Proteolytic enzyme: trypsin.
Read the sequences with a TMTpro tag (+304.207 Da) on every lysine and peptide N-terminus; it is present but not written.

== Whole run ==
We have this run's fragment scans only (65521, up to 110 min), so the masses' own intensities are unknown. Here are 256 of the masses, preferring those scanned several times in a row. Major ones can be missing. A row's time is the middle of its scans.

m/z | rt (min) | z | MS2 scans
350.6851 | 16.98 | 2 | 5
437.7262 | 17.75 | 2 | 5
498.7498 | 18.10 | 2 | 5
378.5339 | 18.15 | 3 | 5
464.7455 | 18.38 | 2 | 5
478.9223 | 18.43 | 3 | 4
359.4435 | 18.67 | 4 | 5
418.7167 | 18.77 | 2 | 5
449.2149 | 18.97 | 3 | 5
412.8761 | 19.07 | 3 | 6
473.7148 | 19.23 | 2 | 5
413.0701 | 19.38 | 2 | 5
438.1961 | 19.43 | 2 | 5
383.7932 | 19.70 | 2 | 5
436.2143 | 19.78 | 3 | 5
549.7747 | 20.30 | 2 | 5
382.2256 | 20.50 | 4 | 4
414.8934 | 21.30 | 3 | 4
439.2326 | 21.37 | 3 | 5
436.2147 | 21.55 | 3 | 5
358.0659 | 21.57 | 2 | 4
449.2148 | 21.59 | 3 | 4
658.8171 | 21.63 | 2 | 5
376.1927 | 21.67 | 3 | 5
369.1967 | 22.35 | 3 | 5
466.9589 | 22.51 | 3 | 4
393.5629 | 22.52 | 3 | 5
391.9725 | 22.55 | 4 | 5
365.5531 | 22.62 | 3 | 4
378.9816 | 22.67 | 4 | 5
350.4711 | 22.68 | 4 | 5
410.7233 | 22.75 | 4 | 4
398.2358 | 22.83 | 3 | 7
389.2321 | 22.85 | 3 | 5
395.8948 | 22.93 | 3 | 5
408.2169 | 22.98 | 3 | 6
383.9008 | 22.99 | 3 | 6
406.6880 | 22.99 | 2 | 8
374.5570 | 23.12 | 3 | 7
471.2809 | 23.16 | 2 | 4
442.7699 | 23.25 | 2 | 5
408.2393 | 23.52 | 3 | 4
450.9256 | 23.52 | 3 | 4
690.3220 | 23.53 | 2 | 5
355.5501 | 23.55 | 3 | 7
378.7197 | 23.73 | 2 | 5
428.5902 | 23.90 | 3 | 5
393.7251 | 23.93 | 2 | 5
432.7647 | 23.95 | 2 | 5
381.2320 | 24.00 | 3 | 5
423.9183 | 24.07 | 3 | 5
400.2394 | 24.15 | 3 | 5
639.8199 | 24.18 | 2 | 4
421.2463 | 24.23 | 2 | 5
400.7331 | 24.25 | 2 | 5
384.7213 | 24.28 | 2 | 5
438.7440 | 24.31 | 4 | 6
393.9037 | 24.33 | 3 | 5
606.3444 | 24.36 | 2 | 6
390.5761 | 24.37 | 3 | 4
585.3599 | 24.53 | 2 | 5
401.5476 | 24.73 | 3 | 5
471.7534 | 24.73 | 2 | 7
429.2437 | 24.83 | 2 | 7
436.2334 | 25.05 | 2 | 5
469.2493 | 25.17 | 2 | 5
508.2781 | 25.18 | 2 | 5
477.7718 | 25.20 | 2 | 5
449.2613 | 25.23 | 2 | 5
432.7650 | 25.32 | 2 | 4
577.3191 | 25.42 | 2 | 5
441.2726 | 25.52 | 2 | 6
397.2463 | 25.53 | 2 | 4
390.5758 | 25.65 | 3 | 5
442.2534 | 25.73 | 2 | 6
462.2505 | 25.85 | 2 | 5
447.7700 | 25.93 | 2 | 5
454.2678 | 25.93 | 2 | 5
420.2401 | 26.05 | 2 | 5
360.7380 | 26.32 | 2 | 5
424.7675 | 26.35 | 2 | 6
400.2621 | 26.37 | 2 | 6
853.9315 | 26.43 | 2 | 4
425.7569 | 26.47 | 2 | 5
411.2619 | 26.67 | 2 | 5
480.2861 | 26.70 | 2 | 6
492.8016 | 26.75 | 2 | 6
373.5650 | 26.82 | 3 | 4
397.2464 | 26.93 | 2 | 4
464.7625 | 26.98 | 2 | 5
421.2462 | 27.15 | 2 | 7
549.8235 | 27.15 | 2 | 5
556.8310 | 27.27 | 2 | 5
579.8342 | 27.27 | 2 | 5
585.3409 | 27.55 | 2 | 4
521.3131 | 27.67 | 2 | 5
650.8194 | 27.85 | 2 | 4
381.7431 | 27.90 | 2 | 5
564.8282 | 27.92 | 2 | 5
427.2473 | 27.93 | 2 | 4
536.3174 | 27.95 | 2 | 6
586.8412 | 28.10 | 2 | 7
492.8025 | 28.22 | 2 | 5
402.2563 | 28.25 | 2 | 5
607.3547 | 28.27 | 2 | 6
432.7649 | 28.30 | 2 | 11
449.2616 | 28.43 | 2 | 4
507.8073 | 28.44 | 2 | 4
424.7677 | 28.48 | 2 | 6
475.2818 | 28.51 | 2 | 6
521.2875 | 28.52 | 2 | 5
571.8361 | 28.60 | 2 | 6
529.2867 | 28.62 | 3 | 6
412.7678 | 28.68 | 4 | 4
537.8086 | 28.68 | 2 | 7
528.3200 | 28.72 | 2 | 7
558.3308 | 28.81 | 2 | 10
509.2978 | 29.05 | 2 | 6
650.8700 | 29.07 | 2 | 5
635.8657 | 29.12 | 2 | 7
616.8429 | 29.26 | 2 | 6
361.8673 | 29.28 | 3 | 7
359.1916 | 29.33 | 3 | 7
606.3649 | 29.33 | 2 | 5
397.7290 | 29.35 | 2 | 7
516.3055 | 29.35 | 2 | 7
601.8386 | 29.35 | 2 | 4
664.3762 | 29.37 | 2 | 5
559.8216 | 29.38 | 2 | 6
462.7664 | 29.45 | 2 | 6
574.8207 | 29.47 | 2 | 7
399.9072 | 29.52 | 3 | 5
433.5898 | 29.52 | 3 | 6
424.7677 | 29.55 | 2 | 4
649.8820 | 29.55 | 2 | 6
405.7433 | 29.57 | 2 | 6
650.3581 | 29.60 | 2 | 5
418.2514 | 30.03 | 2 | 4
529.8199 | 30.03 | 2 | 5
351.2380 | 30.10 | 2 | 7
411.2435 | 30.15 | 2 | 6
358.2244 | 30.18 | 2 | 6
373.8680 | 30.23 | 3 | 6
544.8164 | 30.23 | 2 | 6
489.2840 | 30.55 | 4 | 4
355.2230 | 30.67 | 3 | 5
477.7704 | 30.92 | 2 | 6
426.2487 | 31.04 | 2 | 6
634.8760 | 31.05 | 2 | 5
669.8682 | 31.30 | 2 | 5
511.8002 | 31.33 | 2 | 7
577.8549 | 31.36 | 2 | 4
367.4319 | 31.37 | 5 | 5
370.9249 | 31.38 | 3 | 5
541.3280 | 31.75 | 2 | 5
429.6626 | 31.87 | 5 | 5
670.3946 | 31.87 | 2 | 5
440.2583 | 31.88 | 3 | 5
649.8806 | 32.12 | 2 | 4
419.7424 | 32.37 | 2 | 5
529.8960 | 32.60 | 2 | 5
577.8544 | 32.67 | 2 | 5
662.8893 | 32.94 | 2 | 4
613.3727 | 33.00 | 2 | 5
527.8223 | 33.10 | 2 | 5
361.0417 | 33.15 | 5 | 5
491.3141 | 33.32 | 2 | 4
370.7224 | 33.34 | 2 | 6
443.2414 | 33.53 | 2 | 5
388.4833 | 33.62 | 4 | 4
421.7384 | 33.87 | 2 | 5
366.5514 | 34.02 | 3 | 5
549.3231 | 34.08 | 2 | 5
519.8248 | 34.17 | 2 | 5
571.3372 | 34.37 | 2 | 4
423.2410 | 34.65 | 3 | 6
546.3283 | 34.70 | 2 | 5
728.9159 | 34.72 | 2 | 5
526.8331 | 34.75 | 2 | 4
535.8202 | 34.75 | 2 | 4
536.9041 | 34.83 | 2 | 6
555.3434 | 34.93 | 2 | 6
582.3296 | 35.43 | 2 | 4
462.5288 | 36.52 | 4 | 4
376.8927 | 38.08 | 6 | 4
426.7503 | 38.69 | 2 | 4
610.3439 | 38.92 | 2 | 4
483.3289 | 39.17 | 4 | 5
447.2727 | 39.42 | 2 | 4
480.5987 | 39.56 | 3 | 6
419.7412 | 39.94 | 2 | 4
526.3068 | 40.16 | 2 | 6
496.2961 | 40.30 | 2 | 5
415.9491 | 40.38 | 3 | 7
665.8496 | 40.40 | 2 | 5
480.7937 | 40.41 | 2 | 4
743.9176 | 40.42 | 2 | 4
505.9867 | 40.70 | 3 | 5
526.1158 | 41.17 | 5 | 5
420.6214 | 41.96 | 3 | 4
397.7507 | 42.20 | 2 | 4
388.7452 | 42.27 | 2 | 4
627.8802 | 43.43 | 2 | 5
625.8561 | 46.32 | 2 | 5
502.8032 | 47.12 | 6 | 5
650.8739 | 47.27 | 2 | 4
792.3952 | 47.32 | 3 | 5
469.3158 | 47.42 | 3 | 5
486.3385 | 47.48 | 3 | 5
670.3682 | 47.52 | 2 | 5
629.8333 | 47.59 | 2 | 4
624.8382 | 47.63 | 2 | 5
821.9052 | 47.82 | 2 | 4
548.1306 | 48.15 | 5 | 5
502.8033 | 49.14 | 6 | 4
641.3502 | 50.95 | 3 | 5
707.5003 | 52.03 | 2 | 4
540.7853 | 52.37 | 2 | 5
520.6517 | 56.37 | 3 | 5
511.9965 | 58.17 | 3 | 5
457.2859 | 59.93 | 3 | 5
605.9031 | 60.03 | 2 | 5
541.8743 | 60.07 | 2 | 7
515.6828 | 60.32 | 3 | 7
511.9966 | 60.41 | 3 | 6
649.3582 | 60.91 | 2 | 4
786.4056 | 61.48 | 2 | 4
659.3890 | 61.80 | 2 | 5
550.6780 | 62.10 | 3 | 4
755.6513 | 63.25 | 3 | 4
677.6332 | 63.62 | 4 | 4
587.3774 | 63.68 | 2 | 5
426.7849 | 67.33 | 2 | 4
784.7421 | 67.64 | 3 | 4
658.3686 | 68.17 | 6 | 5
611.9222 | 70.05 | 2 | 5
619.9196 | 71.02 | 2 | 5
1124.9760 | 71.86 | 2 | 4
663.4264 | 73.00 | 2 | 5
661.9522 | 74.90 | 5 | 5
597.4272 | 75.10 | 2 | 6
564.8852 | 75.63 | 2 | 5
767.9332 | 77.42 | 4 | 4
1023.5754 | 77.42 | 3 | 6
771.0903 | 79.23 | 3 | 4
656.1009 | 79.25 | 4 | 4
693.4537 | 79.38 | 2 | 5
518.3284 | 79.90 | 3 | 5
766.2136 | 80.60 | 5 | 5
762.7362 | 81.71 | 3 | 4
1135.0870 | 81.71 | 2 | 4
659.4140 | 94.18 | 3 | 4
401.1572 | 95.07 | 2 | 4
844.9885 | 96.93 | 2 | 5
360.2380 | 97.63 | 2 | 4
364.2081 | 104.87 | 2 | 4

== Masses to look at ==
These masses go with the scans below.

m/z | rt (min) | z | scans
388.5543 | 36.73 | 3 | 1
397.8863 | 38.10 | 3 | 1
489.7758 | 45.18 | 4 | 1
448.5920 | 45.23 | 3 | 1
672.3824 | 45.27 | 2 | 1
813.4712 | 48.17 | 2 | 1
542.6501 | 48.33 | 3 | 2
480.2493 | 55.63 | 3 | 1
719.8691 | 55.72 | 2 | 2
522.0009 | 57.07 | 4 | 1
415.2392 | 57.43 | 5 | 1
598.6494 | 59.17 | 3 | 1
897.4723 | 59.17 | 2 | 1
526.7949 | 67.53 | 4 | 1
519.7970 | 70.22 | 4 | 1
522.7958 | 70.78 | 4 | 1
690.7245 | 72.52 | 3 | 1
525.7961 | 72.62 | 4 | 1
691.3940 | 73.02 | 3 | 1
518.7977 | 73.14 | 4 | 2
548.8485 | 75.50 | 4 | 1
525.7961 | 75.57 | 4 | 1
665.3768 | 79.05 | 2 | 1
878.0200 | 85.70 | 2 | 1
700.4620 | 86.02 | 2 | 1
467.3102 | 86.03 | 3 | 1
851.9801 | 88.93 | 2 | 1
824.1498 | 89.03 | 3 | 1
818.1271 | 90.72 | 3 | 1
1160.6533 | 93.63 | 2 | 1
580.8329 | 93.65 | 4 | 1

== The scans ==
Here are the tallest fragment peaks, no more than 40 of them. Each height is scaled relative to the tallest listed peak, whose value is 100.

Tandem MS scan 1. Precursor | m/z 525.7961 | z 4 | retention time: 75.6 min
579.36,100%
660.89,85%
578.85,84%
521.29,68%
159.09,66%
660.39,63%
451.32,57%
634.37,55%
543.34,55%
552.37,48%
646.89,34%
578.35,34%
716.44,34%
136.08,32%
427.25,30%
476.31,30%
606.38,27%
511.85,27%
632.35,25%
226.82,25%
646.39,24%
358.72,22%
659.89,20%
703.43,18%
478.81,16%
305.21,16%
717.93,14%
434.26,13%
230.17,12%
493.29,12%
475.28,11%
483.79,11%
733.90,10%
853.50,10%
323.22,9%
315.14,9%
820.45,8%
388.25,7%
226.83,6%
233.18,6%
Fragment matches:
m/z 451.32: y1 +K
m/z 716.44: y3 +HQ
m/z 358.72: y3++
m/z 853.50: y4 +H
m/z 427.25: y4++
m/z 483.79: y5++ +I
m/z 733.90: y8++ +WQW
m/z 434.26: b1 +T[Formyl]
m/z 521.29: b2 +S
m/z 634.37: b3 +I
m/z 820.45: b4 +W
m/z 475.28: y5-NH3++
m/z 632.35: y7-NH3++
m/z 493.29: a2
m/z 606.38: a3
m/z 159.09: imm W
m/z 305.21: whole tag
ID: T[Formyl]SIWQWIHHQK (moderate); else TS[Formyl]IWQWIHHQK (very low)
The doubt is over which residue is modified.

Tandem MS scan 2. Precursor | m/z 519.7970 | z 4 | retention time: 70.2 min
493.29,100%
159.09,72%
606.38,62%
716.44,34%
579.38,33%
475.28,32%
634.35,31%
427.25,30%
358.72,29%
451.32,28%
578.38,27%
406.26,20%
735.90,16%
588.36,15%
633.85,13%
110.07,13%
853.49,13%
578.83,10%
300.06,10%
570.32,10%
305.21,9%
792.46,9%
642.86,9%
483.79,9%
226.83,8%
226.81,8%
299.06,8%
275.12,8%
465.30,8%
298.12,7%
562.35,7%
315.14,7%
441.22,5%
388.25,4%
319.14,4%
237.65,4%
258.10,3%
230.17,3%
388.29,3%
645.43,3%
Fragment matches:
m/z 451.32: y1 +K
m/z 579.38: y2 +Q
m/z 716.44: y3 +H
m/z 358.72: y3++
m/z 853.49: y4 +H
m/z 427.25: y4++
m/z 483.79: y5++ +I
m/z 578.83: y6++ +W[Trp->Kynurenin]
m/z 642.86: y7++ +Q
m/z 735.90: y8++ +W
m/z 406.26: b1 +T
m/z 493.29: b2 +S
m/z 606.38: b3 +I
m/z 792.46: b4 +W
m/z 562.35: y2-NH3
m/z 570.32: y6-NH3++
m/z 634.35: y7-NH3++
m/z 475.28: b2-H2O
m/z 588.36: b3-H2O
m/z 465.30: a2
m/z 578.38: a3
m/z 275.12: internal HH
m/z 315.14: internal WQ
m/z 319.14: internal QW[Trp->Kynurenin]
m/z 441.22: internal W[Trp->Kynurenin]IH
m/z 110.07: imm H
m/z 159.09: imm W
m/z 305.21: whole tag
ID: TSIWQW[Trp->Kynurenin]IHHQK (high)

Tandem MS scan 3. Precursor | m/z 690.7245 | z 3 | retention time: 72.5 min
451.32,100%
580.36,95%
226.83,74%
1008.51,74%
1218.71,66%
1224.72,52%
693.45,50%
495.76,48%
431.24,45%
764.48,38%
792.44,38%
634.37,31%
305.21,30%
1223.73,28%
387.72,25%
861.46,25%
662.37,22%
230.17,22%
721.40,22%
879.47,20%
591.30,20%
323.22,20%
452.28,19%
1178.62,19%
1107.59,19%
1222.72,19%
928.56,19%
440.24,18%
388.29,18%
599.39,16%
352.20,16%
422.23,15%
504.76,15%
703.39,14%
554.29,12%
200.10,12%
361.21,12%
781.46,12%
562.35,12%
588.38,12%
Fragment matches:
m/z 451.32: y1 +K
m/z 580.36: y2 +E
m/z 693.45: y3 +I
m/z 764.48: y4 +A
m/z 634.37: b3 +ESL
m/z 721.40: b4 +S
m/z 792.44: b5 +A
m/z 879.47: b6 +S
m/z 1008.51: b7 +E
m/z 1107.59: b8 +V
m/z 1178.62: b9 +A
m/z 562.35: y2-H2O
m/z 703.39: b4-H2O
m/z 861.46: b6-H2O
m/z 200.10: internal AQ
m/z 305.21: whole tag
ID: ESLSASEVAQAIEK (very high)

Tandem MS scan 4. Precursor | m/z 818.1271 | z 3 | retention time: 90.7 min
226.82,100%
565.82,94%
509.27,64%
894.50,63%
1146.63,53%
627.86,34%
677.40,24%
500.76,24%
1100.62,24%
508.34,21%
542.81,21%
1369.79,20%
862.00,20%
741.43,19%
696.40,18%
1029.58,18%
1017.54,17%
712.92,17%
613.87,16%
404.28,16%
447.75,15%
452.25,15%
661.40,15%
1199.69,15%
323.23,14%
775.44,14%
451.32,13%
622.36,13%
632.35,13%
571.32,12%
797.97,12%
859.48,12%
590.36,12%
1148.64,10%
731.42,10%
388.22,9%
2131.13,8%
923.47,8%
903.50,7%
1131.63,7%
Fragment matches:
m/z 451.32: y1 +K
m/z 508.34: y2 +G
m/z 696.40: y4 +GM
m/z 894.50: y6 +PT
m/z 447.75: y6++
m/z 404.28: b1 +V
m/z 590.36: b2 +W
m/z 661.40: b3 +A
m/z 775.44: b4 +N
m/z 903.50: b5 +Q
m/z 1017.54: b6 +N
m/z 622.36: y3-NH3
ID: VWANQNLLALMPTGMGK (very high)

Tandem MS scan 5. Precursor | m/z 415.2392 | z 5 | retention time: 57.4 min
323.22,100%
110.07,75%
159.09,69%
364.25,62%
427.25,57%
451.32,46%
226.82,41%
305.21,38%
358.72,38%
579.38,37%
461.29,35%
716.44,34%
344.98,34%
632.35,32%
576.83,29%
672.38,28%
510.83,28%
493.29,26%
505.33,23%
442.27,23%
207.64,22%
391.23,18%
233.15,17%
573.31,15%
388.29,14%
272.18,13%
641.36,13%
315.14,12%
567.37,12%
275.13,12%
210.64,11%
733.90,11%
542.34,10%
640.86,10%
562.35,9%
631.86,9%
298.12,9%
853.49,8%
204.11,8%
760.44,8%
Relative to scan 2, this peptide measures about 4.00 Da lighter. Shared peaks include scan 2's b2, y1, y2, y3, y3++, y4 and y4++. Shifted by that mass, divided by the ion's charge: that scan's y6++ to 576.83, y7++ to 640.86, y8++ to 733.90.
Fragment matches:
m/z 451.32: y1 +K
m/z 579.38: y2 +Q
m/z 716.44: y3 +H
m/z 358.72: y3++
m/z 853.49: y4 +H
m/z 427.25: y4++
m/z 576.83: y6++ +WI
m/z 640.86: y7++ +Q
m/z 733.90: y8++ +W
m/z 493.29: b2 +TS
m/z 562.35: y2-NH3
m/z 632.35: y7-NH3++
m/z 275.13: internal HH
m/z 315.14: internal WQ
m/z 110.07: imm H
m/z 159.09: imm W
m/z 305.21: whole tag
m/z 641.36: y7++ 13C
ID: TSIWQWIHHQK (very high)

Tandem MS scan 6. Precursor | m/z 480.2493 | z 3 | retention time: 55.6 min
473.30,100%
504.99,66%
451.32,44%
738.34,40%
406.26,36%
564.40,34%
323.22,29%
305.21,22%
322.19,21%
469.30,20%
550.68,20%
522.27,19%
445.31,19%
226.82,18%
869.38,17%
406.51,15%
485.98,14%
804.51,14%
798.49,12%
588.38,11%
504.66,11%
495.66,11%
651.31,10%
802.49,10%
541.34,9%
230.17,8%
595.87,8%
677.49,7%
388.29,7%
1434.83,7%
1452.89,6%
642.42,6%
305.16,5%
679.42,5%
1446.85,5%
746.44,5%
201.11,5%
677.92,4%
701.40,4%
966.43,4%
Fragment matches:
m/z 322.19: y2 +FR
m/z 522.27: y4 +AE
m/z 651.31: y5 +E
m/z 738.34: y6 +S
m/z 869.38: y7 +M
m/z 966.43: y8 +P
m/z 473.30: b2 +PA
m/z 701.40: b4 +PM
m/z 305.16: y2-NH3
m/z 445.31: a2
m/z 305.21: whole tag
ID: PAPMSEAEFR (very high)

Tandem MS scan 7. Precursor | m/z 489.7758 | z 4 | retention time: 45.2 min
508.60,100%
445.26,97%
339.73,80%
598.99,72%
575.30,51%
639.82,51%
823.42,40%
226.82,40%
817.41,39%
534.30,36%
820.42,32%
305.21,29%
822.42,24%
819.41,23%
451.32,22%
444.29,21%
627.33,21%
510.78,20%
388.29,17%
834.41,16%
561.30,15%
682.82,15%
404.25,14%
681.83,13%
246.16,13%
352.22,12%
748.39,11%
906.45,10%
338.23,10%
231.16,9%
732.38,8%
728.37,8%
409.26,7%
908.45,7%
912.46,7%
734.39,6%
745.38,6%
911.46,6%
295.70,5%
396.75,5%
Fragment matches:
m/z 451.32: y1 +K
m/z 339.73: y3++ +AR
m/z 226.82: y3+++
m/z 404.25: y4++ +E
m/z 534.30: y6++ +ME
m/z 627.33: y8++ +AD
m/z 748.39: y10++ +IE
m/z 231.16: b1++ +R
m/z 352.22: b3++ +IE
m/z 445.26: b5++ +AD
m/z 510.78: b6++ +M
m/z 575.30: b7++ +E
m/z 639.82: b8++ +E
m/z 295.70: y2-NH3++
m/z 305.21: whole tag
ID: RIEADMEEARK (very high)

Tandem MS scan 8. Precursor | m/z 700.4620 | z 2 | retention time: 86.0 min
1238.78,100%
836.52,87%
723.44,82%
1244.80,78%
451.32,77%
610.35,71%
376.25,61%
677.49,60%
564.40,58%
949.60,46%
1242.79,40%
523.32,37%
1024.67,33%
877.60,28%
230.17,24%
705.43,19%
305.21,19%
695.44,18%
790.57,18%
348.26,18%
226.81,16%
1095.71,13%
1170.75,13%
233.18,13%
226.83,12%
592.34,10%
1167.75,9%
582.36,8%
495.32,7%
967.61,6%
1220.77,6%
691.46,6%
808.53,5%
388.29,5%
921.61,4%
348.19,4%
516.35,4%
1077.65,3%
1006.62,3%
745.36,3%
Fragment matches:
m/z 451.32: y1 +K
m/z 564.40: y2 +L
m/z 677.49: y3 +L
m/z 790.57: y4 +I
m/z 877.60: y5 +S
m/z 1024.67: y6 +F
m/z 376.25: b1 +A
m/z 523.32: b2 +F
m/z 610.35: b3 +S
m/z 723.44: b4 +I
m/z 836.52: b5 +L
m/z 949.60: b6 +L
m/z 592.34: b3-H2O
m/z 705.43: b4-H2O
m/z 348.26: a1
m/z 495.32: a2
m/z 582.36: a3
m/z 695.44: a4
m/z 808.53: a5
m/z 921.61: a6
m/z 691.46: prec-H2O++
m/z 348.19: internal FSI
m/z 305.21: whole tag
ID: AFSILLK (very high)

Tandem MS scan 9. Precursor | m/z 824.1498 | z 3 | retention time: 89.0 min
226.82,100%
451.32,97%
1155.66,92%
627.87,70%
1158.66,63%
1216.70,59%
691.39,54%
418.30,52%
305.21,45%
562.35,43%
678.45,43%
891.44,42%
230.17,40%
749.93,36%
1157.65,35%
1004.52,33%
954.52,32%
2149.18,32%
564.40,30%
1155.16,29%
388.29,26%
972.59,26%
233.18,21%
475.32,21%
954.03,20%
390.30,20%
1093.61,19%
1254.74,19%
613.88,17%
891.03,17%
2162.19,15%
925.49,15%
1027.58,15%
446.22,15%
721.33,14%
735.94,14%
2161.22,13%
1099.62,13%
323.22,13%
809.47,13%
Fragment matches:
m/z 451.32: y1 +K
m/z 564.40: y2 +L
m/z 678.45: y3 +N
m/z 972.59: y5 +FF
m/z 1216.70: y7 +PF
m/z 418.30: b1 +L
m/z 475.32: b2 +G
m/z 691.39: b4 +TD
m/z 562.35: b5++ +K
m/z 1254.74: b6 +M
m/z 627.87: b6++
m/z 749.93: b8++ +PF
m/z 954.03: b11++ +FFN
m/z 390.30: a1
m/z 305.21: whole tag
m/z 954.52: b11++ 13C
ID: LGTDKMPFFFNLK (very high)

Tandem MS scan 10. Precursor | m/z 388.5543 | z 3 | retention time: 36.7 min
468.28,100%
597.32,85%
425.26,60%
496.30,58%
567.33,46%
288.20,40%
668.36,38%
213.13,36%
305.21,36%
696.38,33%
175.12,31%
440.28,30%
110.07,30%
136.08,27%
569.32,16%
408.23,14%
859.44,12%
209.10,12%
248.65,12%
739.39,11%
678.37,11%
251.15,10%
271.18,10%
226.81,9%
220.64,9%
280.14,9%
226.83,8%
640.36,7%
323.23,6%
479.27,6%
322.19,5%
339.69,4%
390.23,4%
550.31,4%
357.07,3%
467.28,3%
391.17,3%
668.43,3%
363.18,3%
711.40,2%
Fragment matches:
m/z 175.12: y1 +R
m/z 288.20: y2 +L
m/z 425.26: y3 +H
m/z 213.13: y3++
m/z 496.30: y4 +A
m/z 248.65: y4++
m/z 567.33: y5 +A
m/z 696.38: y6 +E
m/z 468.28: b1 +Y
m/z 597.32: b2 +E
m/z 668.36: b3 +A
m/z 739.39: b4 +A
m/z 271.18: y2-NH3
m/z 408.23: y3-NH3
m/z 479.27: y4-NH3
m/z 550.31: y5-NH3
m/z 678.37: y6-H2O
m/z 339.69: y6-H2O++
m/z 440.28: a1
m/z 569.32: a2
m/z 640.36: a3
m/z 711.40: a4
m/z 209.10: internal AH
m/z 251.15: internal HL
m/z 280.14: internal AAH
m/z 322.19: internal AHL
m/z 110.07: imm H
m/z 136.08: imm Y
m/z 305.21: whole tag
ID: YEAAHLR (very high)

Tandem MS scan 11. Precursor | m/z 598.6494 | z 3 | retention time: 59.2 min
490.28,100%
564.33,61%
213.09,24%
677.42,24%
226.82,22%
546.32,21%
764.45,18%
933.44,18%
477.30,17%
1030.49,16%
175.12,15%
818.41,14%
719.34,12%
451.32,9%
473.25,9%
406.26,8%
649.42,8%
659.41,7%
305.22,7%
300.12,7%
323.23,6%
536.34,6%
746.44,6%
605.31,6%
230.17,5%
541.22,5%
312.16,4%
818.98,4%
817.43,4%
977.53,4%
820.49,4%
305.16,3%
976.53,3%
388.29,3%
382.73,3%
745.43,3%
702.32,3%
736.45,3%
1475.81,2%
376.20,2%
Fragment matches:
m/z 175.12: y1 +R
m/z 490.28: y4 +PAF
m/z 605.31: y5 +D
m/z 719.34: y6 +N
m/z 818.41: y7 +V
m/z 933.44: y8 +D
m/z 1030.49: y9 +P
m/z 406.26: b1 +T
m/z 477.30: b2 +A
m/z 564.33: b3 +S
m/z 677.42: b4 +I
m/z 764.45: b5 +S
m/z 976.53: b7 +PD
m/z 305.16: y2-NH3
m/z 376.20: y3-NH3
m/z 473.25: y4-NH3
m/z 702.32: y6-NH3
m/z 546.32: b3-H2O
m/z 659.41: b4-H2O
m/z 746.44: b5-H2O
m/z 536.34: a3
m/z 649.42: a4
m/z 736.45: a5
m/z 213.09: internal PD
m/z 300.12: internal SPD
m/z 312.16: internal PDV
m/z 541.22: internal PDVND
m/z 305.22: whole tag
m/z 977.53: b7 13C
ID: TASISPDVNDPAFR (very high)

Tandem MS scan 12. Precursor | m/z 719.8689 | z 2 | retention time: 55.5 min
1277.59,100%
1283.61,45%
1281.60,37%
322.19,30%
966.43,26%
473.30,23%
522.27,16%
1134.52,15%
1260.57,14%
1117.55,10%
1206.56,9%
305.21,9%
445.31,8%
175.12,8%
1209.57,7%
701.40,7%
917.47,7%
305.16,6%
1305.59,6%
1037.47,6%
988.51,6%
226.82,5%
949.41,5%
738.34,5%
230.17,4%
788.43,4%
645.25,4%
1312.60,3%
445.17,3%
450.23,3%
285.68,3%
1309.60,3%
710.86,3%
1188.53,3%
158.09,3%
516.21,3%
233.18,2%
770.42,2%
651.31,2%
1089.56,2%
Same neutral mass as scan 6, at another charge and at about the same time. The peaks in common include scan 6's b2, b4, y2, y4, y5, y6 and y8.
Fragment matches:
m/z 175.12: y1 +R
m/z 322.19: y2 +F
m/z 522.27: y4 +AE
m/z 651.31: y5 +E
m/z 738.34: y6 +S
m/z 966.43: y8 +PM
m/z 1037.47: y9 +A
m/z 473.30: b2 +PA
m/z 701.40: b4 +PM
m/z 788.43: b5 +S
m/z 917.47: b6 +E
m/z 988.51: b7 +A
m/z 1117.55: b8 +E
m/z 158.09: y1-NH3
m/z 305.16: y2-NH3
m/z 949.41: y8-NH3
m/z 770.42: b5-H2O
m/z 445.31: a2
m/z 1089.56: a8
m/z 710.86: prec-H2O++
m/z 445.17: internal PMSE
m/z 516.21: internal PMSEA
m/z 645.25: internal PMSEAE
m/z 305.21: whole tag
ID: PAPMSEAEFR (very high)

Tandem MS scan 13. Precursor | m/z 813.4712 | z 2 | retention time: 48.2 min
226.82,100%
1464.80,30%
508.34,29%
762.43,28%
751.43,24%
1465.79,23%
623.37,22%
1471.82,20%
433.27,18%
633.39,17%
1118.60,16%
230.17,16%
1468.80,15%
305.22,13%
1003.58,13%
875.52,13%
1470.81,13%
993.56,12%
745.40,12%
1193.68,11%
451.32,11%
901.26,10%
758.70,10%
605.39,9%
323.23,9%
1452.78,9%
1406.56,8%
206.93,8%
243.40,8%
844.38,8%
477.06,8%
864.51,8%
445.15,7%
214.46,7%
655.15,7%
Fragment matches:
m/z 451.32: y1 +K
m/z 508.34: y2 +G
m/z 623.37: y3 +D
m/z 751.43: y4 +Q
m/z 864.51: y5 +I
m/z 993.56: y6 +E
m/z 1193.68: y8 +TV
m/z 433.27: b1 +Q
m/z 633.39: b3 +TV
m/z 762.43: b4 +E
m/z 875.52: b5 +I
m/z 1003.58: b6 +Q
m/z 1118.60: b7 +D
m/z 745.40: b4-NH3
m/z 605.39: a3
m/z 305.22: whole tag
ID: QTVEIQDGK (very high)

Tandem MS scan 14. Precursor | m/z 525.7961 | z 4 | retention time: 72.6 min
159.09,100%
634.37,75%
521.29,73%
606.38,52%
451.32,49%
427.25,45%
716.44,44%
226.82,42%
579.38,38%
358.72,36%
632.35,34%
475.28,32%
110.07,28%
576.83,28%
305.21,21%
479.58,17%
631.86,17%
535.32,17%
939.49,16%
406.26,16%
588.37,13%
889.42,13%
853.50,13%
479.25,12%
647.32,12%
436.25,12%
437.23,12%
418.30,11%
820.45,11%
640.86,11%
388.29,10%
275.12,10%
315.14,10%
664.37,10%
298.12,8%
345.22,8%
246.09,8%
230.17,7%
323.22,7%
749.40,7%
Against scan 5, this peptide measures about 28.00 Da heavier. The peaks in common include that scan's y1, y2, y3, y3++, y4, y4++, y6++ and y7++. Shifted by that mass: that scan's b2 to 521.29.
Fragment matches:
m/z 451.32: y1 +K
m/z 579.38: y2 +Q
m/z 716.44: y3 +H
m/z 358.72: y3++
m/z 853.50: y4 +H
m/z 427.25: y4++
m/z 576.83: y6++ +WI
m/z 640.86: y7++ +Q
m/z 406.26: b1 +T
m/z 521.29: b2 +S[Formyl]
m/z 634.37: b3 +I
m/z 820.45: b4 +W
m/z 475.28: y5-NH3++
m/z 632.35: y7-NH3++
m/z 606.38: a3
m/z 275.12: internal HH
m/z 315.14: internal WQ
m/z 437.23: internal WIH
m/z 110.07: imm H
m/z 159.09: imm W
m/z 305.21: whole tag
ID: TS[Formyl]IWQWIHHQK (moderate)

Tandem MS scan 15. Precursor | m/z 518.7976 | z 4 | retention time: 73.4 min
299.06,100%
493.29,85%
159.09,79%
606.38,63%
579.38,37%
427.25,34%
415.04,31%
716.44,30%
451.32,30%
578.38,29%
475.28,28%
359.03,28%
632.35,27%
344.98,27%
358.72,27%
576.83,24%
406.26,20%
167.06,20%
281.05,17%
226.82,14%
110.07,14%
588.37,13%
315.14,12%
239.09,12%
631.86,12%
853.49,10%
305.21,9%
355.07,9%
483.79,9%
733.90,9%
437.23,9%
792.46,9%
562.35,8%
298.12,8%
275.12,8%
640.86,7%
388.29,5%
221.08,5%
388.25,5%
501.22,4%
The same neutral mass as scan 5, at another charge, but 16 min later. Recurring here: that scan's y2, y3, y3++, y4, y4++, y6++, y7++ and y8++.
Fragment matches:
m/z 451.32: y1 +K
m/z 579.38: y2 +Q
m/z 716.44: y3 +H
m/z 358.72: y3++
m/z 853.49: y4 +H
m/z 427.25: y4++
m/z 483.79: y5++ +I
m/z 576.83: y6++ +W
m/z 640.86: y7++ +Q
m/z 733.90: y8++ +W
m/z 406.26: b1 +T
m/z 493.29: b2 +S
m/z 606.38: b3 +I
m/z 792.46: b4 +W
m/z 562.35: y2-NH3
m/z 632.35: y7-NH3++
m/z 475.28: b2-H2O
m/z 588.37: b3-H2O
m/z 578.38: a3
m/z 275.12: internal HH
m/z 315.14: internal WQ
m/z 437.23: internal WIH
m/z 501.22: internal WQW
m/z 110.07: imm H
m/z 159.09: imm W
m/z 305.21: whole tag
ID: TSIWQWIHHQK (very high)

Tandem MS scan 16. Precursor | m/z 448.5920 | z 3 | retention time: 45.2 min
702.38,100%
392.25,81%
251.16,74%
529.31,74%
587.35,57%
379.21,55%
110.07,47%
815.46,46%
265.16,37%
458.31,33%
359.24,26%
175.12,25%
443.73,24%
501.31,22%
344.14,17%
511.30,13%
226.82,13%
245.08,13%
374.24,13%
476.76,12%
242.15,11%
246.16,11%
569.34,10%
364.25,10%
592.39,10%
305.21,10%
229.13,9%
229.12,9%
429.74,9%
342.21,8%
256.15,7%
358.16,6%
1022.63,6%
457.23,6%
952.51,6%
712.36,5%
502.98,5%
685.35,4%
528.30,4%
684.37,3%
Fragment matches:
m/z 175.12: y1 +R
m/z 246.16: y2 +A
m/z 359.24: y3 +I
m/z 458.31: y4 +V
m/z 587.35: y5 +E
m/z 702.38: y6 +D
m/z 815.46: y7 +L
m/z 952.51: y8 +H
m/z 476.76: y8++
m/z 392.25: b1 +S
m/z 529.31: b2 +H
m/z 265.16: b2++
m/z 379.21: b4++ +LD
m/z 443.73: b5++ +E
m/z 229.13: y2-NH3
m/z 342.21: y3-NH3
m/z 569.34: y5-H2O
m/z 684.37: y6-H2O
m/z 685.35: y6-NH3
m/z 511.30: b2-H2O
m/z 256.15: b2-H2O++
m/z 364.25: a1
m/z 501.31: a2
m/z 229.12: internal LD
m/z 245.08: internal DE
m/z 344.14: internal DEV
m/z 358.16: internal LDE
m/z 457.23: internal LDEV
m/z 110.07: imm H
m/z 305.21: whole tag
ID: SHLDEVIAR (very high)

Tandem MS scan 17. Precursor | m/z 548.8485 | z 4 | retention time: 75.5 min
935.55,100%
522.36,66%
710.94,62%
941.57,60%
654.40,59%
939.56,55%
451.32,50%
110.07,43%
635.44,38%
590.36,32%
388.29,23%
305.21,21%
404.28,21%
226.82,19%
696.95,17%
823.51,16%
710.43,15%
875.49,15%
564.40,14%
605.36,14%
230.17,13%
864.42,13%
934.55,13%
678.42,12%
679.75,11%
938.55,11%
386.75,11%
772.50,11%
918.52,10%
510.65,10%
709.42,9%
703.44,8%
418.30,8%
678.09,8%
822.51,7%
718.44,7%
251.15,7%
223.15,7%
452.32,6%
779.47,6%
Fragment matches:
m/z 451.32: y1 +K
m/z 522.36: y2 +A
m/z 635.44: y3 +L
m/z 772.50: y4 +H
m/z 386.75: y4++
m/z 404.28: b1 +V
m/z 590.36: b2 +W
m/z 703.44: b3 +I
m/z 875.49: b5 +GD
m/z 654.40: b6++ +K
m/z 710.94: b7++ +L
m/z 779.47: b8++ +H
m/z 223.15: internal LH-CO
m/z 251.15: internal LH
m/z 605.36: internal GDK
m/z 718.44: internal IGDK
m/z 110.07: imm H
m/z 305.21: whole tag
ID: VWIGDKLHLAK (very high)

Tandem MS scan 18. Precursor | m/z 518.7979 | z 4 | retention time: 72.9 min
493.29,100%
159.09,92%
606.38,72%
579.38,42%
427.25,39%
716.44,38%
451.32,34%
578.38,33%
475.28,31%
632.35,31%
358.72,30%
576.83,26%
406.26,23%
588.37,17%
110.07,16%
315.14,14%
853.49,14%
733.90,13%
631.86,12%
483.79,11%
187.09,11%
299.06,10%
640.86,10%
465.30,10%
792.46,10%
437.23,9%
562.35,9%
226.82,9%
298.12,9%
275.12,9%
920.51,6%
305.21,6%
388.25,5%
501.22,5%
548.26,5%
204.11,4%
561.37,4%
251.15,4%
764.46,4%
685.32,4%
The same precursor as scan 15 and at about the same time. Shared peaks include that scan's y3, y3++, y4, y4++, y5++, y6++, y7++ and y8++.
Fragment matches:
m/z 451.32: y1 +K
m/z 579.38: y2 +Q
m/z 716.44: y3 +H
m/z 358.72: y3++
m/z 853.49: y4 +H
m/z 427.25: y4++
m/z 483.79: y5++ +I
m/z 576.83: y6++ +W
m/z 640.86: y7++ +Q
m/z 733.90: y8++ +W
m/z 406.26: b1 +T
m/z 493.29: b2 +S
m/z 606.38: b3 +I
m/z 792.46: b4 +W
m/z 920.51: b5 +Q
m/z 561.37: y2-H2O
m/z 562.35: y2-NH3
m/z 632.35: y7-NH3++
m/z 475.28: b2-H2O
m/z 588.37: b3-H2O
m/z 465.30: a2
m/z 578.38: a3
m/z 764.46: a4
m/z 251.15: internal IH
m/z 275.12: internal HH
m/z 315.14: internal WQ
m/z 437.23: internal WIH
m/z 501.22: internal WQW
m/z 110.07: imm H
m/z 159.09: imm W
m/z 305.21: whole tag
ID: TSIWQWIHHQK (very high)

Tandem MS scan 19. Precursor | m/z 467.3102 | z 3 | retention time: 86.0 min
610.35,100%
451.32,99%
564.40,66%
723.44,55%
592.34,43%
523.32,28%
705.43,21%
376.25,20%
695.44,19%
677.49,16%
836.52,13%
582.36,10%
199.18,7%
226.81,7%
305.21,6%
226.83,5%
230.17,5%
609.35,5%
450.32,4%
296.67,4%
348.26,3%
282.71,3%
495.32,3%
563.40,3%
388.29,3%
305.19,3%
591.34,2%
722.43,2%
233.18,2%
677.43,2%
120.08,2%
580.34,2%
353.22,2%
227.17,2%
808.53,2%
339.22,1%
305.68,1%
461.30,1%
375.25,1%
The same neutral mass as scan 8, at another charge and at about the same time. Shared peaks include scan 8's b1, b2, b3, b4, b5, y1, y2 and y3.
Fragment matches:
m/z 451.32: y1 +K
m/z 564.40: y2 +L
m/z 282.71: y2++
m/z 677.49: y3 +L
m/z 376.25: b1 +A
m/z 523.32: b2 +F
m/z 610.35: b3 +S
m/z 723.44: b4 +I
m/z 836.52: b5 +L
m/z 592.34: b3-H2O
m/z 705.43: b4-H2O
m/z 348.26: a1
m/z 495.32: a2
m/z 582.36: a3
m/z 695.44: a4
m/z 808.53: a5
m/z 461.30: prec-H2O+++
m/z 199.18: internal IL-CO
m/z 227.17: internal IL
m/z 120.08: imm F
m/z 305.21: whole tag
ID: AFSILLK (very high)

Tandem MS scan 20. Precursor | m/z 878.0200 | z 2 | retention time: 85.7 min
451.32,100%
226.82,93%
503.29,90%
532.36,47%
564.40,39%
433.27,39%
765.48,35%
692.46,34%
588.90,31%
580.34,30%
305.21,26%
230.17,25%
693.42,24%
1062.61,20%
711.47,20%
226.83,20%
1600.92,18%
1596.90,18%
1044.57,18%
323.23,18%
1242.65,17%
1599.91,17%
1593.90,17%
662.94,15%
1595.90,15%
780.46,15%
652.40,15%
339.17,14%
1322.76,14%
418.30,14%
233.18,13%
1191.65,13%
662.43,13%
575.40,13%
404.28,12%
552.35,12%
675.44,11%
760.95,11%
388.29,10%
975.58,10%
Fragment matches:
m/z 451.32: y1 +K
m/z 564.40: y2 +L
m/z 711.47: y3 +F
m/z 975.58: y5 +TY
m/z 1062.61: y6 +S
m/z 1322.76: y8 +FI
m/z 433.27: b1 +Q
m/z 580.34: b2 +F
m/z 693.42: b3 +I
m/z 780.46: b4 +S
m/z 1044.57: b6 +TY
m/z 552.35: a2
m/z 305.21: whole tag
ID: QFISTYFLK (very high)

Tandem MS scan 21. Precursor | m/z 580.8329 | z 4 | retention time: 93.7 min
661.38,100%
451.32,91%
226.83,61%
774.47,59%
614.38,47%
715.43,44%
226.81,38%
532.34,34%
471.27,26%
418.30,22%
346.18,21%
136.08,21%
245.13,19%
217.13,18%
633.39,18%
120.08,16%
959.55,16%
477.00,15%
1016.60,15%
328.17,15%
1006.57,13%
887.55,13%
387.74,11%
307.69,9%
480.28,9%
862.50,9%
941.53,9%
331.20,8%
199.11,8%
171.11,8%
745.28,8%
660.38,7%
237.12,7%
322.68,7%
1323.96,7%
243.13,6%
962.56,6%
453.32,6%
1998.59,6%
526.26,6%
Fragment matches:
m/z 451.32: y1 +K
m/z 614.38: y2 +Y
m/z 307.69: y2++
m/z 715.43: y3 +T
m/z 862.50: y4 +F
m/z 959.55: y5 +P
m/z 480.28: y5++
m/z 418.30: b1 +L
m/z 532.34: b2 +N
m/z 661.38: b3 +E
m/z 774.47: b4 +L
m/z 887.55: b5 +L
m/z 1016.60: b6 +E
m/z 941.53: y5-H2O
m/z 471.27: y5-H2O++
m/z 633.39: a3
m/z 171.11: internal PT-CO
m/z 199.11: internal PT
m/z 217.13: internal FP-CO
m/z 243.13: internal EL
m/z 245.13: internal FP
m/z 328.17: internal FPT-H2O
m/z 346.18: internal FPT
m/z 120.08: imm F
m/z 136.08: imm Y
ID: LNELLEFPTPFTYK (very high)

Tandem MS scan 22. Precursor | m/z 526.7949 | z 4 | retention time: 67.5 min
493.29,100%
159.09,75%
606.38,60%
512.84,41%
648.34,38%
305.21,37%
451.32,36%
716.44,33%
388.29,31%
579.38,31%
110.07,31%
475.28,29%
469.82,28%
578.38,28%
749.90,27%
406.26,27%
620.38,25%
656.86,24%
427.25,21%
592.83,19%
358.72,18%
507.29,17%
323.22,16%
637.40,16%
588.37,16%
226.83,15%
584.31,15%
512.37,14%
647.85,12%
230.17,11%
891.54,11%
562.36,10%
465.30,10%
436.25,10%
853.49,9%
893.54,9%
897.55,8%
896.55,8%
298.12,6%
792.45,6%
Compared with scan 18, this peptide measures about 31.99 Da heavier. Recurring here: scan 18's b3, b4, y1, y2, y3, y3++, y4 and y4++. Moved by the same mass, divided by the ion's charge: that scan's y6++ to 592.83, y7++ to 656.86, y8++ to 749.90.
Fragment matches:
m/z 451.32: y1 +K
m/z 579.38: y2 +Q
m/z 716.44: y3 +H
m/z 358.72: y3++
m/z 853.49: y4 +H
m/z 427.25: y4++
m/z 592.83: y6++ +W[Dioxidation]I
m/z 656.86: y7++ +Q
m/z 749.90: y8++ +W
m/z 406.26: b1 +T
m/z 493.29: b2 +S
m/z 606.38: b3 +I
m/z 792.45: b4 +W
m/z 562.36: y2-NH3
m/z 584.31: y6-NH3++
m/z 648.34: y7-NH3++
m/z 475.28: b2-H2O
m/z 588.37: b3-H2O
m/z 465.30: a2
m/z 578.38: a3
m/z 110.07: imm H
m/z 159.09: imm W
m/z 305.21: whole tag
ID: TSIWQW[Dioxidation]IHHQK (high)

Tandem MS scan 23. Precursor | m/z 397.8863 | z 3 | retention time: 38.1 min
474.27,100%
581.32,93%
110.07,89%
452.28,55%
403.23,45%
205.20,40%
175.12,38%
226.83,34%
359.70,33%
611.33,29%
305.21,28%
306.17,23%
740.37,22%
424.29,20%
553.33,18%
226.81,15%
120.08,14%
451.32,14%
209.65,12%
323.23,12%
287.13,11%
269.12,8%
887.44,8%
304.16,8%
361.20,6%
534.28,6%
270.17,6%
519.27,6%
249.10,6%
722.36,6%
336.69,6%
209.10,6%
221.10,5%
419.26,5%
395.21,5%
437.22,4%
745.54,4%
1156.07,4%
Fragment matches:
m/z 175.12: y1 +R
m/z 474.27: y4 +EGL
m/z 611.33: y5 +H
m/z 306.17: y5++
m/z 740.37: y6 +E
m/z 452.28: b1 +F
m/z 581.32: b2 +E
m/z 359.70: b3++ +H
m/z 722.36: y6-H2O
m/z 424.29: a1
m/z 553.33: a2
m/z 437.22: internal HEGL
m/z 110.07: imm H
m/z 120.08: imm F
m/z 305.21: whole tag
ID: FEHEGLR (moderate)

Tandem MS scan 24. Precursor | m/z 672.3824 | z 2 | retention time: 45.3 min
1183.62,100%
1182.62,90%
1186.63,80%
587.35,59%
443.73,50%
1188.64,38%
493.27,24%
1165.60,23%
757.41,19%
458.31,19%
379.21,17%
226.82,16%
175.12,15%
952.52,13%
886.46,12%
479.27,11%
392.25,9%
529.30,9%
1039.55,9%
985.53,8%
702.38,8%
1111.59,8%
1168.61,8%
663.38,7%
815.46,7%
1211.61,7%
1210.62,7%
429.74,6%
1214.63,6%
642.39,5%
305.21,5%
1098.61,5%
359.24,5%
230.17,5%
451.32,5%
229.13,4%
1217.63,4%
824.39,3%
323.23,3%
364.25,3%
Same neutral mass as scan 16, in a different charge state and at about the same time. Shared peaks include scan 16's b5++, y1, y3, y4, y5, y6, y7 and y8.
Fragment matches:
m/z 175.12: y1 +R
m/z 359.24: y3 +IA
m/z 458.31: y4 +V
m/z 587.35: y5 +E
m/z 702.38: y6 +D
m/z 815.46: y7 +L
m/z 952.52: y8 +H
m/z 392.25: b1 +S
m/z 529.30: b2 +H
m/z 642.39: b3 +L
m/z 757.41: b4 +D
m/z 379.21: b4++
m/z 886.46: b5 +E
m/z 443.73: b5++
m/z 985.53: b6 +V
m/z 493.27: b6++
m/z 1098.61: b7 +I
m/z 229.13: y2-NH3
m/z 364.25: a1
m/z 663.38: prec-H2O++
m/z 305.21: whole tag
ID: SHLDEVIAR (very high)

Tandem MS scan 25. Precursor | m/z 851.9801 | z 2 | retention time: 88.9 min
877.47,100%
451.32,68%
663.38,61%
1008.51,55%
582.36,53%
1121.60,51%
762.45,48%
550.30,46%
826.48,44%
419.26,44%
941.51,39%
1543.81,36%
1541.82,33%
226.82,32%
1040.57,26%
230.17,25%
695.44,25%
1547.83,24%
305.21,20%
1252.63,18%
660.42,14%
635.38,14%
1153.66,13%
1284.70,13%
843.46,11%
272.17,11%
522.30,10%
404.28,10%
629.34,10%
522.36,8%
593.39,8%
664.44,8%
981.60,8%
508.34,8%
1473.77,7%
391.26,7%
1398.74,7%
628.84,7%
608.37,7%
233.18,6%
Fragment matches:
m/z 451.32: y1 +K
m/z 582.36: y2 +M
m/z 695.44: y3 +I
m/z 826.48: y4 +M
m/z 941.51: y5 +D
m/z 1040.57: y6 +V
m/z 1153.66: y7 +L
m/z 1284.70: y8 +M
m/z 419.26: b1 +N
m/z 550.30: b2 +M
m/z 663.38: b3 +L
m/z 762.45: b4 +V
m/z 877.47: b5 +D
m/z 1008.51: b6 +M
m/z 1121.60: b7 +I
m/z 1252.63: b8 +M
m/z 391.26: a1
m/z 522.30: a2
m/z 635.38: a3
m/z 843.46: prec-NH3++
m/z 305.21: whole tag
ID: NMLVDMIMK (very high)

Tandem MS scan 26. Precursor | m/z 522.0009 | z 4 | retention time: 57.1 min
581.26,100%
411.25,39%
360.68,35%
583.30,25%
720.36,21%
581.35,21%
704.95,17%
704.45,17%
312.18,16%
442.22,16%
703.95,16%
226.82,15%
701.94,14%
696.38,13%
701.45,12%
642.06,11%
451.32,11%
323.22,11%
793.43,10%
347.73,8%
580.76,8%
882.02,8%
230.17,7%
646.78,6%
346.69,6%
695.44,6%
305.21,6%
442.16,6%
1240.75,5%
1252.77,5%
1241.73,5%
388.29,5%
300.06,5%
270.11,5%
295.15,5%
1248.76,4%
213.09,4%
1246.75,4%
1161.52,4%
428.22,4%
Fragment matches:
m/z 312.18: y2 +HR
m/z 411.25: y3 +V
m/z 581.35: y5 +GI
m/z 696.38: y6 +D
m/z 793.43: y7 +P
m/z 583.30: b2 +YD
m/z 720.36: b3 +H
m/z 360.68: b3++
m/z 442.22: b4++ +Y
m/z 1161.52: b6 +YD
m/z 581.26: b6++
m/z 646.78: b7++ +M
m/z 295.15: y2-NH3
m/z 213.09: internal PD
m/z 270.11: internal PDG
m/z 442.16: internal YYD
m/z 305.21: whole tag
ID: YDHYYDMPDGIVHR (very high)

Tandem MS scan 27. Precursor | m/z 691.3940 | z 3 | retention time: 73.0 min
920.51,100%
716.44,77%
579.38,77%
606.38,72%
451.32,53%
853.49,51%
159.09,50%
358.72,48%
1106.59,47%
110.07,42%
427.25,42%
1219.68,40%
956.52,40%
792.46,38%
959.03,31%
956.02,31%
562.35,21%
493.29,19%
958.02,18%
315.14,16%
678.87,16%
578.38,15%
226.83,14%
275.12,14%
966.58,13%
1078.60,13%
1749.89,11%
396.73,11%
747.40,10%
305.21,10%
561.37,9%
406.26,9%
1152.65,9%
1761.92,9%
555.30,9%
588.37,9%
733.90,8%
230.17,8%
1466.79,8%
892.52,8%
The same neutral mass as scan 5, in a different charge state, but 16 min later. Recurring here: that scan's b2, y1, y2, y3, y3++, y4, y4++ and y8++.
Fragment matches:
m/z 451.32: y1 +K
m/z 579.38: y2 +Q
m/z 716.44: y3 +H
m/z 358.72: y3++
m/z 853.49: y4 +H
m/z 427.25: y4++
m/z 966.58: y5 +I
m/z 1152.65: y6 +W
m/z 1466.79: y8 +WQ
m/z 733.90: y8++
m/z 406.26: b1 +T
m/z 493.29: b2 +S
m/z 606.38: b3 +I
m/z 792.46: b4 +W
m/z 920.51: b5 +Q
m/z 1106.59: b6 +W
m/z 1219.68: b7 +I
m/z 678.87: b8++ +H
m/z 747.40: b9++ +H
m/z 561.37: y2-H2O
m/z 562.35: y2-NH3
m/z 588.37: b3-H2O
m/z 578.38: a3
m/z 892.52: a5
m/z 1078.60: a6
m/z 275.12: internal HH
m/z 315.14: internal WQ
m/z 110.07: imm H
m/z 159.09: imm W
m/z 305.21: whole tag
ID: TSIWQWIHHQK (very high)

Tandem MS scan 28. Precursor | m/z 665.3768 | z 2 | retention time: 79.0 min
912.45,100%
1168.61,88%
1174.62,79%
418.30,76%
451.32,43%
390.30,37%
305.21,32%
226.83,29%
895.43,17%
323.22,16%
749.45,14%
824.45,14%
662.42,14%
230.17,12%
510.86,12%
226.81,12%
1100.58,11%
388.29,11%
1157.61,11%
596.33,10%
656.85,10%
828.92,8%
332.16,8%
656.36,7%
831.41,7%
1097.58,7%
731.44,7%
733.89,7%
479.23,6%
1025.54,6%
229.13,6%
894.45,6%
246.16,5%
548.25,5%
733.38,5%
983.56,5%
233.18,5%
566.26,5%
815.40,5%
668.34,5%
Fragment matches:
m/z 246.16: y2 +AR
m/z 668.34: y6
m/z 815.40: y7 +F
m/z 912.45: y8 +P
m/z 418.30: b1 +L
m/z 662.42: b3 +PF
m/z 749.45: b4 +S
m/z 983.56: b6 +FS
m/z 229.13: y2-NH3
m/z 894.45: y8-H2O
m/z 895.43: y8-NH3
m/z 731.44: b4-H2O
m/z 390.30: a1
m/z 332.16: internal PFS
m/z 479.23: internal PFSF
m/z 566.26: internal PFSFS
m/z 305.21: whole tag
ID: LPFSFSTAR (very high)

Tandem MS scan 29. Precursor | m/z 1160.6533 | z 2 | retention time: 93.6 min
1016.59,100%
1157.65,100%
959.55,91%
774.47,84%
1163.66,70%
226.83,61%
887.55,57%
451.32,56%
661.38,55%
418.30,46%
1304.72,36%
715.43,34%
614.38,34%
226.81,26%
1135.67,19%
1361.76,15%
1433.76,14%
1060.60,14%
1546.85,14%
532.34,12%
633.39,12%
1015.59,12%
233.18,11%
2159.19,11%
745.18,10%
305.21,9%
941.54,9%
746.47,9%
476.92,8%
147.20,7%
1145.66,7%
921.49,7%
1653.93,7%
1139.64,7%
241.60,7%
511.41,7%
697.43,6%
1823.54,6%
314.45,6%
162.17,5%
The same neutral mass as scan 21, at another charge and at about the same time. Recurring here: scan 21's b3, b4, b5, b6, y1, y2, y3 and y5.
Fragment matches:
m/z 451.32: y1 +K
m/z 614.38: y2 +Y
m/z 715.43: y3 +T
m/z 959.55: y5 +PF
m/z 1060.60: y6 +T
m/z 1157.65: y7 +P
m/z 1304.72: y8 +F
m/z 1433.76: y9 +E
m/z 1546.85: y10 +L
m/z 418.30: b1 +L
m/z 532.34: b2 +N
m/z 661.38: b3 +E
m/z 774.47: b4 +L
m/z 887.55: b5 +L
m/z 1016.59: b6 +E
m/z 1163.66: b7 +F
m/z 1361.76: b9 +PT
m/z 941.54: y5-H2O
m/z 1139.64: y7-H2O
m/z 1145.66: b7-H2O
m/z 633.39: a3
m/z 746.47: a4
m/z 1135.67: a7
m/z 305.21: whole tag
ID: LNELLEFPTPFTYK (very high)

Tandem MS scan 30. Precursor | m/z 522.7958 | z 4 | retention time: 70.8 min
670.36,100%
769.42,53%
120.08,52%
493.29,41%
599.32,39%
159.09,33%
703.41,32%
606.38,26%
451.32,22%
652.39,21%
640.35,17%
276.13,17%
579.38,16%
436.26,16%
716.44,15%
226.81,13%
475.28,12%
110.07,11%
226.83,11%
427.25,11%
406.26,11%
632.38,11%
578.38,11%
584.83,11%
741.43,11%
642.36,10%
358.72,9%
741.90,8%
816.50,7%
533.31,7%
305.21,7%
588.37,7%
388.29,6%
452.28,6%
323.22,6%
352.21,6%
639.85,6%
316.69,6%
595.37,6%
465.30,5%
Compared with scan 18, this peptide measures about 15.99 Da heavier. Shared peaks include scan 18's b1, b2, b3, y1, y2, y3, y3++ and y4++. Moved by the same mass, divided by the ion's charge: that scan's y6++ to 584.83, y8++ to 741.90.
Fragment matches:
m/z 451.32: y1 +K
m/z 579.38: y2 +Q
m/z 716.44: y3 +H
m/z 358.72: y3++
m/z 427.25: y4++ +H
m/z 584.83: y6++ +W[Oxidation]I
m/z 741.90: y8++ +WQ
m/z 406.26: b1 +T
m/z 493.29: b2 +S
m/z 606.38: b3 +I
m/z 640.35: y7-NH3++
m/z 475.28: b2-H2O
m/z 588.37: b3-H2O
m/z 465.30: a2
m/z 578.38: a3
m/z 110.07: imm H
m/z 159.09: imm W
m/z 305.21: whole tag
ID: TSIWQW[Oxidation]IHHQK (moderate); else TSIW[Oxidation]QWIHHQK (very low)
The doubt is over which residue is modified.

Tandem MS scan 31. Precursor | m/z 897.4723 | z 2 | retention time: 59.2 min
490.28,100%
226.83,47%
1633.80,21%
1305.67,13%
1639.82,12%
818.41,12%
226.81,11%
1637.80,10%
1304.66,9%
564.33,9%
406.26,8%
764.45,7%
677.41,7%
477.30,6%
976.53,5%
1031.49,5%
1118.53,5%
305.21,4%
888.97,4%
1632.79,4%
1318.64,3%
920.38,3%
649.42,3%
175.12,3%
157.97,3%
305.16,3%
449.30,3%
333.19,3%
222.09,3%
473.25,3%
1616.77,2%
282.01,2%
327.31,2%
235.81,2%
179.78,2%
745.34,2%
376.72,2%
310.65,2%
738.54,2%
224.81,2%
Same neutral mass as scan 11, in a different charge state and at about the same time. Recurring here: scan 11's b2, b3, b4, b5, b7, y1, y4 and y7.
Fragment matches:
m/z 175.12: y1 +R
m/z 490.28: y4 +PAF
m/z 818.41: y7 +VND
m/z 406.26: b1 +T
m/z 477.30: b2 +A
m/z 564.33: b3 +S
m/z 677.41: b4 +I
m/z 764.45: b5 +S
m/z 976.53: b7 +PD
m/z 1304.66: b10 +VND
m/z 305.16: y2-NH3
m/z 473.25: y4-NH3
m/z 449.30: a2
m/z 649.42: a4
m/z 305.21: whole tag
m/z 1305.67: b10 13C
ID: TASISPDVNDPAFR (very high)

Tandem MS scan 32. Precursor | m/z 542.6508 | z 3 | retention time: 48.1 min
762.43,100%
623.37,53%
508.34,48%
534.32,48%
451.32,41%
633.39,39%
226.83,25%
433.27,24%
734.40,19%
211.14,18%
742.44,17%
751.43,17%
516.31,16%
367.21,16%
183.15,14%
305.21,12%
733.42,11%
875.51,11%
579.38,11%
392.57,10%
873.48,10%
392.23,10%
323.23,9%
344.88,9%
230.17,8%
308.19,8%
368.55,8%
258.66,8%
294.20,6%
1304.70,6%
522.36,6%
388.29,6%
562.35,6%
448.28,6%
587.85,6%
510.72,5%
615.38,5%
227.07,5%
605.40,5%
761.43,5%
Same neutral mass as scan 13, in a different charge state and at about the same time. Recurring here: that scan's b1, b3, b4, b5, y1, y2, y3 and y4.
Fragment matches:
m/z 451.32: y1 +K
m/z 508.34: y2 +G
m/z 623.37: y3 +D
m/z 751.43: y4 +Q
m/z 433.27: b1 +Q
m/z 534.32: b2 +T
m/z 633.39: b3 +V
m/z 762.43: b4 +E
m/z 875.51: b5 +I
m/z 733.42: y4-H2O
m/z 734.40: y4-NH3
m/z 367.21: y4-H2O++
m/z 516.31: b2-H2O
m/z 615.38: b3-H2O
m/z 605.40: a3
m/z 305.21: whole tag
ID: QTVEIQDGK (very high)

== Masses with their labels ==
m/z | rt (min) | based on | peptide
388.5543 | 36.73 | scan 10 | YEAAHLR
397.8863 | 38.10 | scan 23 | FEHEGLR (uncertain)
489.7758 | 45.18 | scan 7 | RIEADMEEARK
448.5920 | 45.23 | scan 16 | SHLDEVIAR
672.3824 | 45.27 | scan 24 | SHLDEVIAR
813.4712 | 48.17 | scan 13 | QTVEIQDGK
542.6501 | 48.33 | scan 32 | QTVEIQDGK
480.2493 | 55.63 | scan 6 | PAPMSEAEFR
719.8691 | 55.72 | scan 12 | PAPMSEAEFR
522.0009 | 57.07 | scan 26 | YDHYYDMPDGIVHR
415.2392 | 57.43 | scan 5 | TSIWQWIHHQK
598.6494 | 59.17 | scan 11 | TASISPDVNDPAFR
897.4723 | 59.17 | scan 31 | TASISPDVNDPAFR
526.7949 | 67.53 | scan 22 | TSIWQW[Dioxidation]IHHQK
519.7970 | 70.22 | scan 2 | TSIWQW[Trp->Kynurenin]IHHQK
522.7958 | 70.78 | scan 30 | TSIWQW[Oxidation]IHHQK (uncertain)
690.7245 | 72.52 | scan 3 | ESLSASEVAQAIEK
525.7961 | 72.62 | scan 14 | TS[Formyl]IWQWIHHQK (uncertain)
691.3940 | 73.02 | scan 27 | TSIWQWIHHQK
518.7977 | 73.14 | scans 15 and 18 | TSIWQWIHHQK
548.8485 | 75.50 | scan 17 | VWIGDKLHLAK
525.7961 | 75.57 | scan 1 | T[Formyl]SIWQWIHHQK (site uncertain)
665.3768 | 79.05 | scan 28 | LPFSFSTAR
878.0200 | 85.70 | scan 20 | QFISTYFLK
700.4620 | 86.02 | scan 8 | AFSILLK
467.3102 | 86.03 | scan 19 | AFSILLK
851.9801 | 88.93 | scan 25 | NMLVDMIMK
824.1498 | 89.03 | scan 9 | LGTDKMPFFFNLK
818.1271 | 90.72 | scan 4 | VWANQNLLALMPTGMGK
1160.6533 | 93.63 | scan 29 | LNELLEFPTPFTYK
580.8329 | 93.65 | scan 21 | LNELLEFPTPFTYK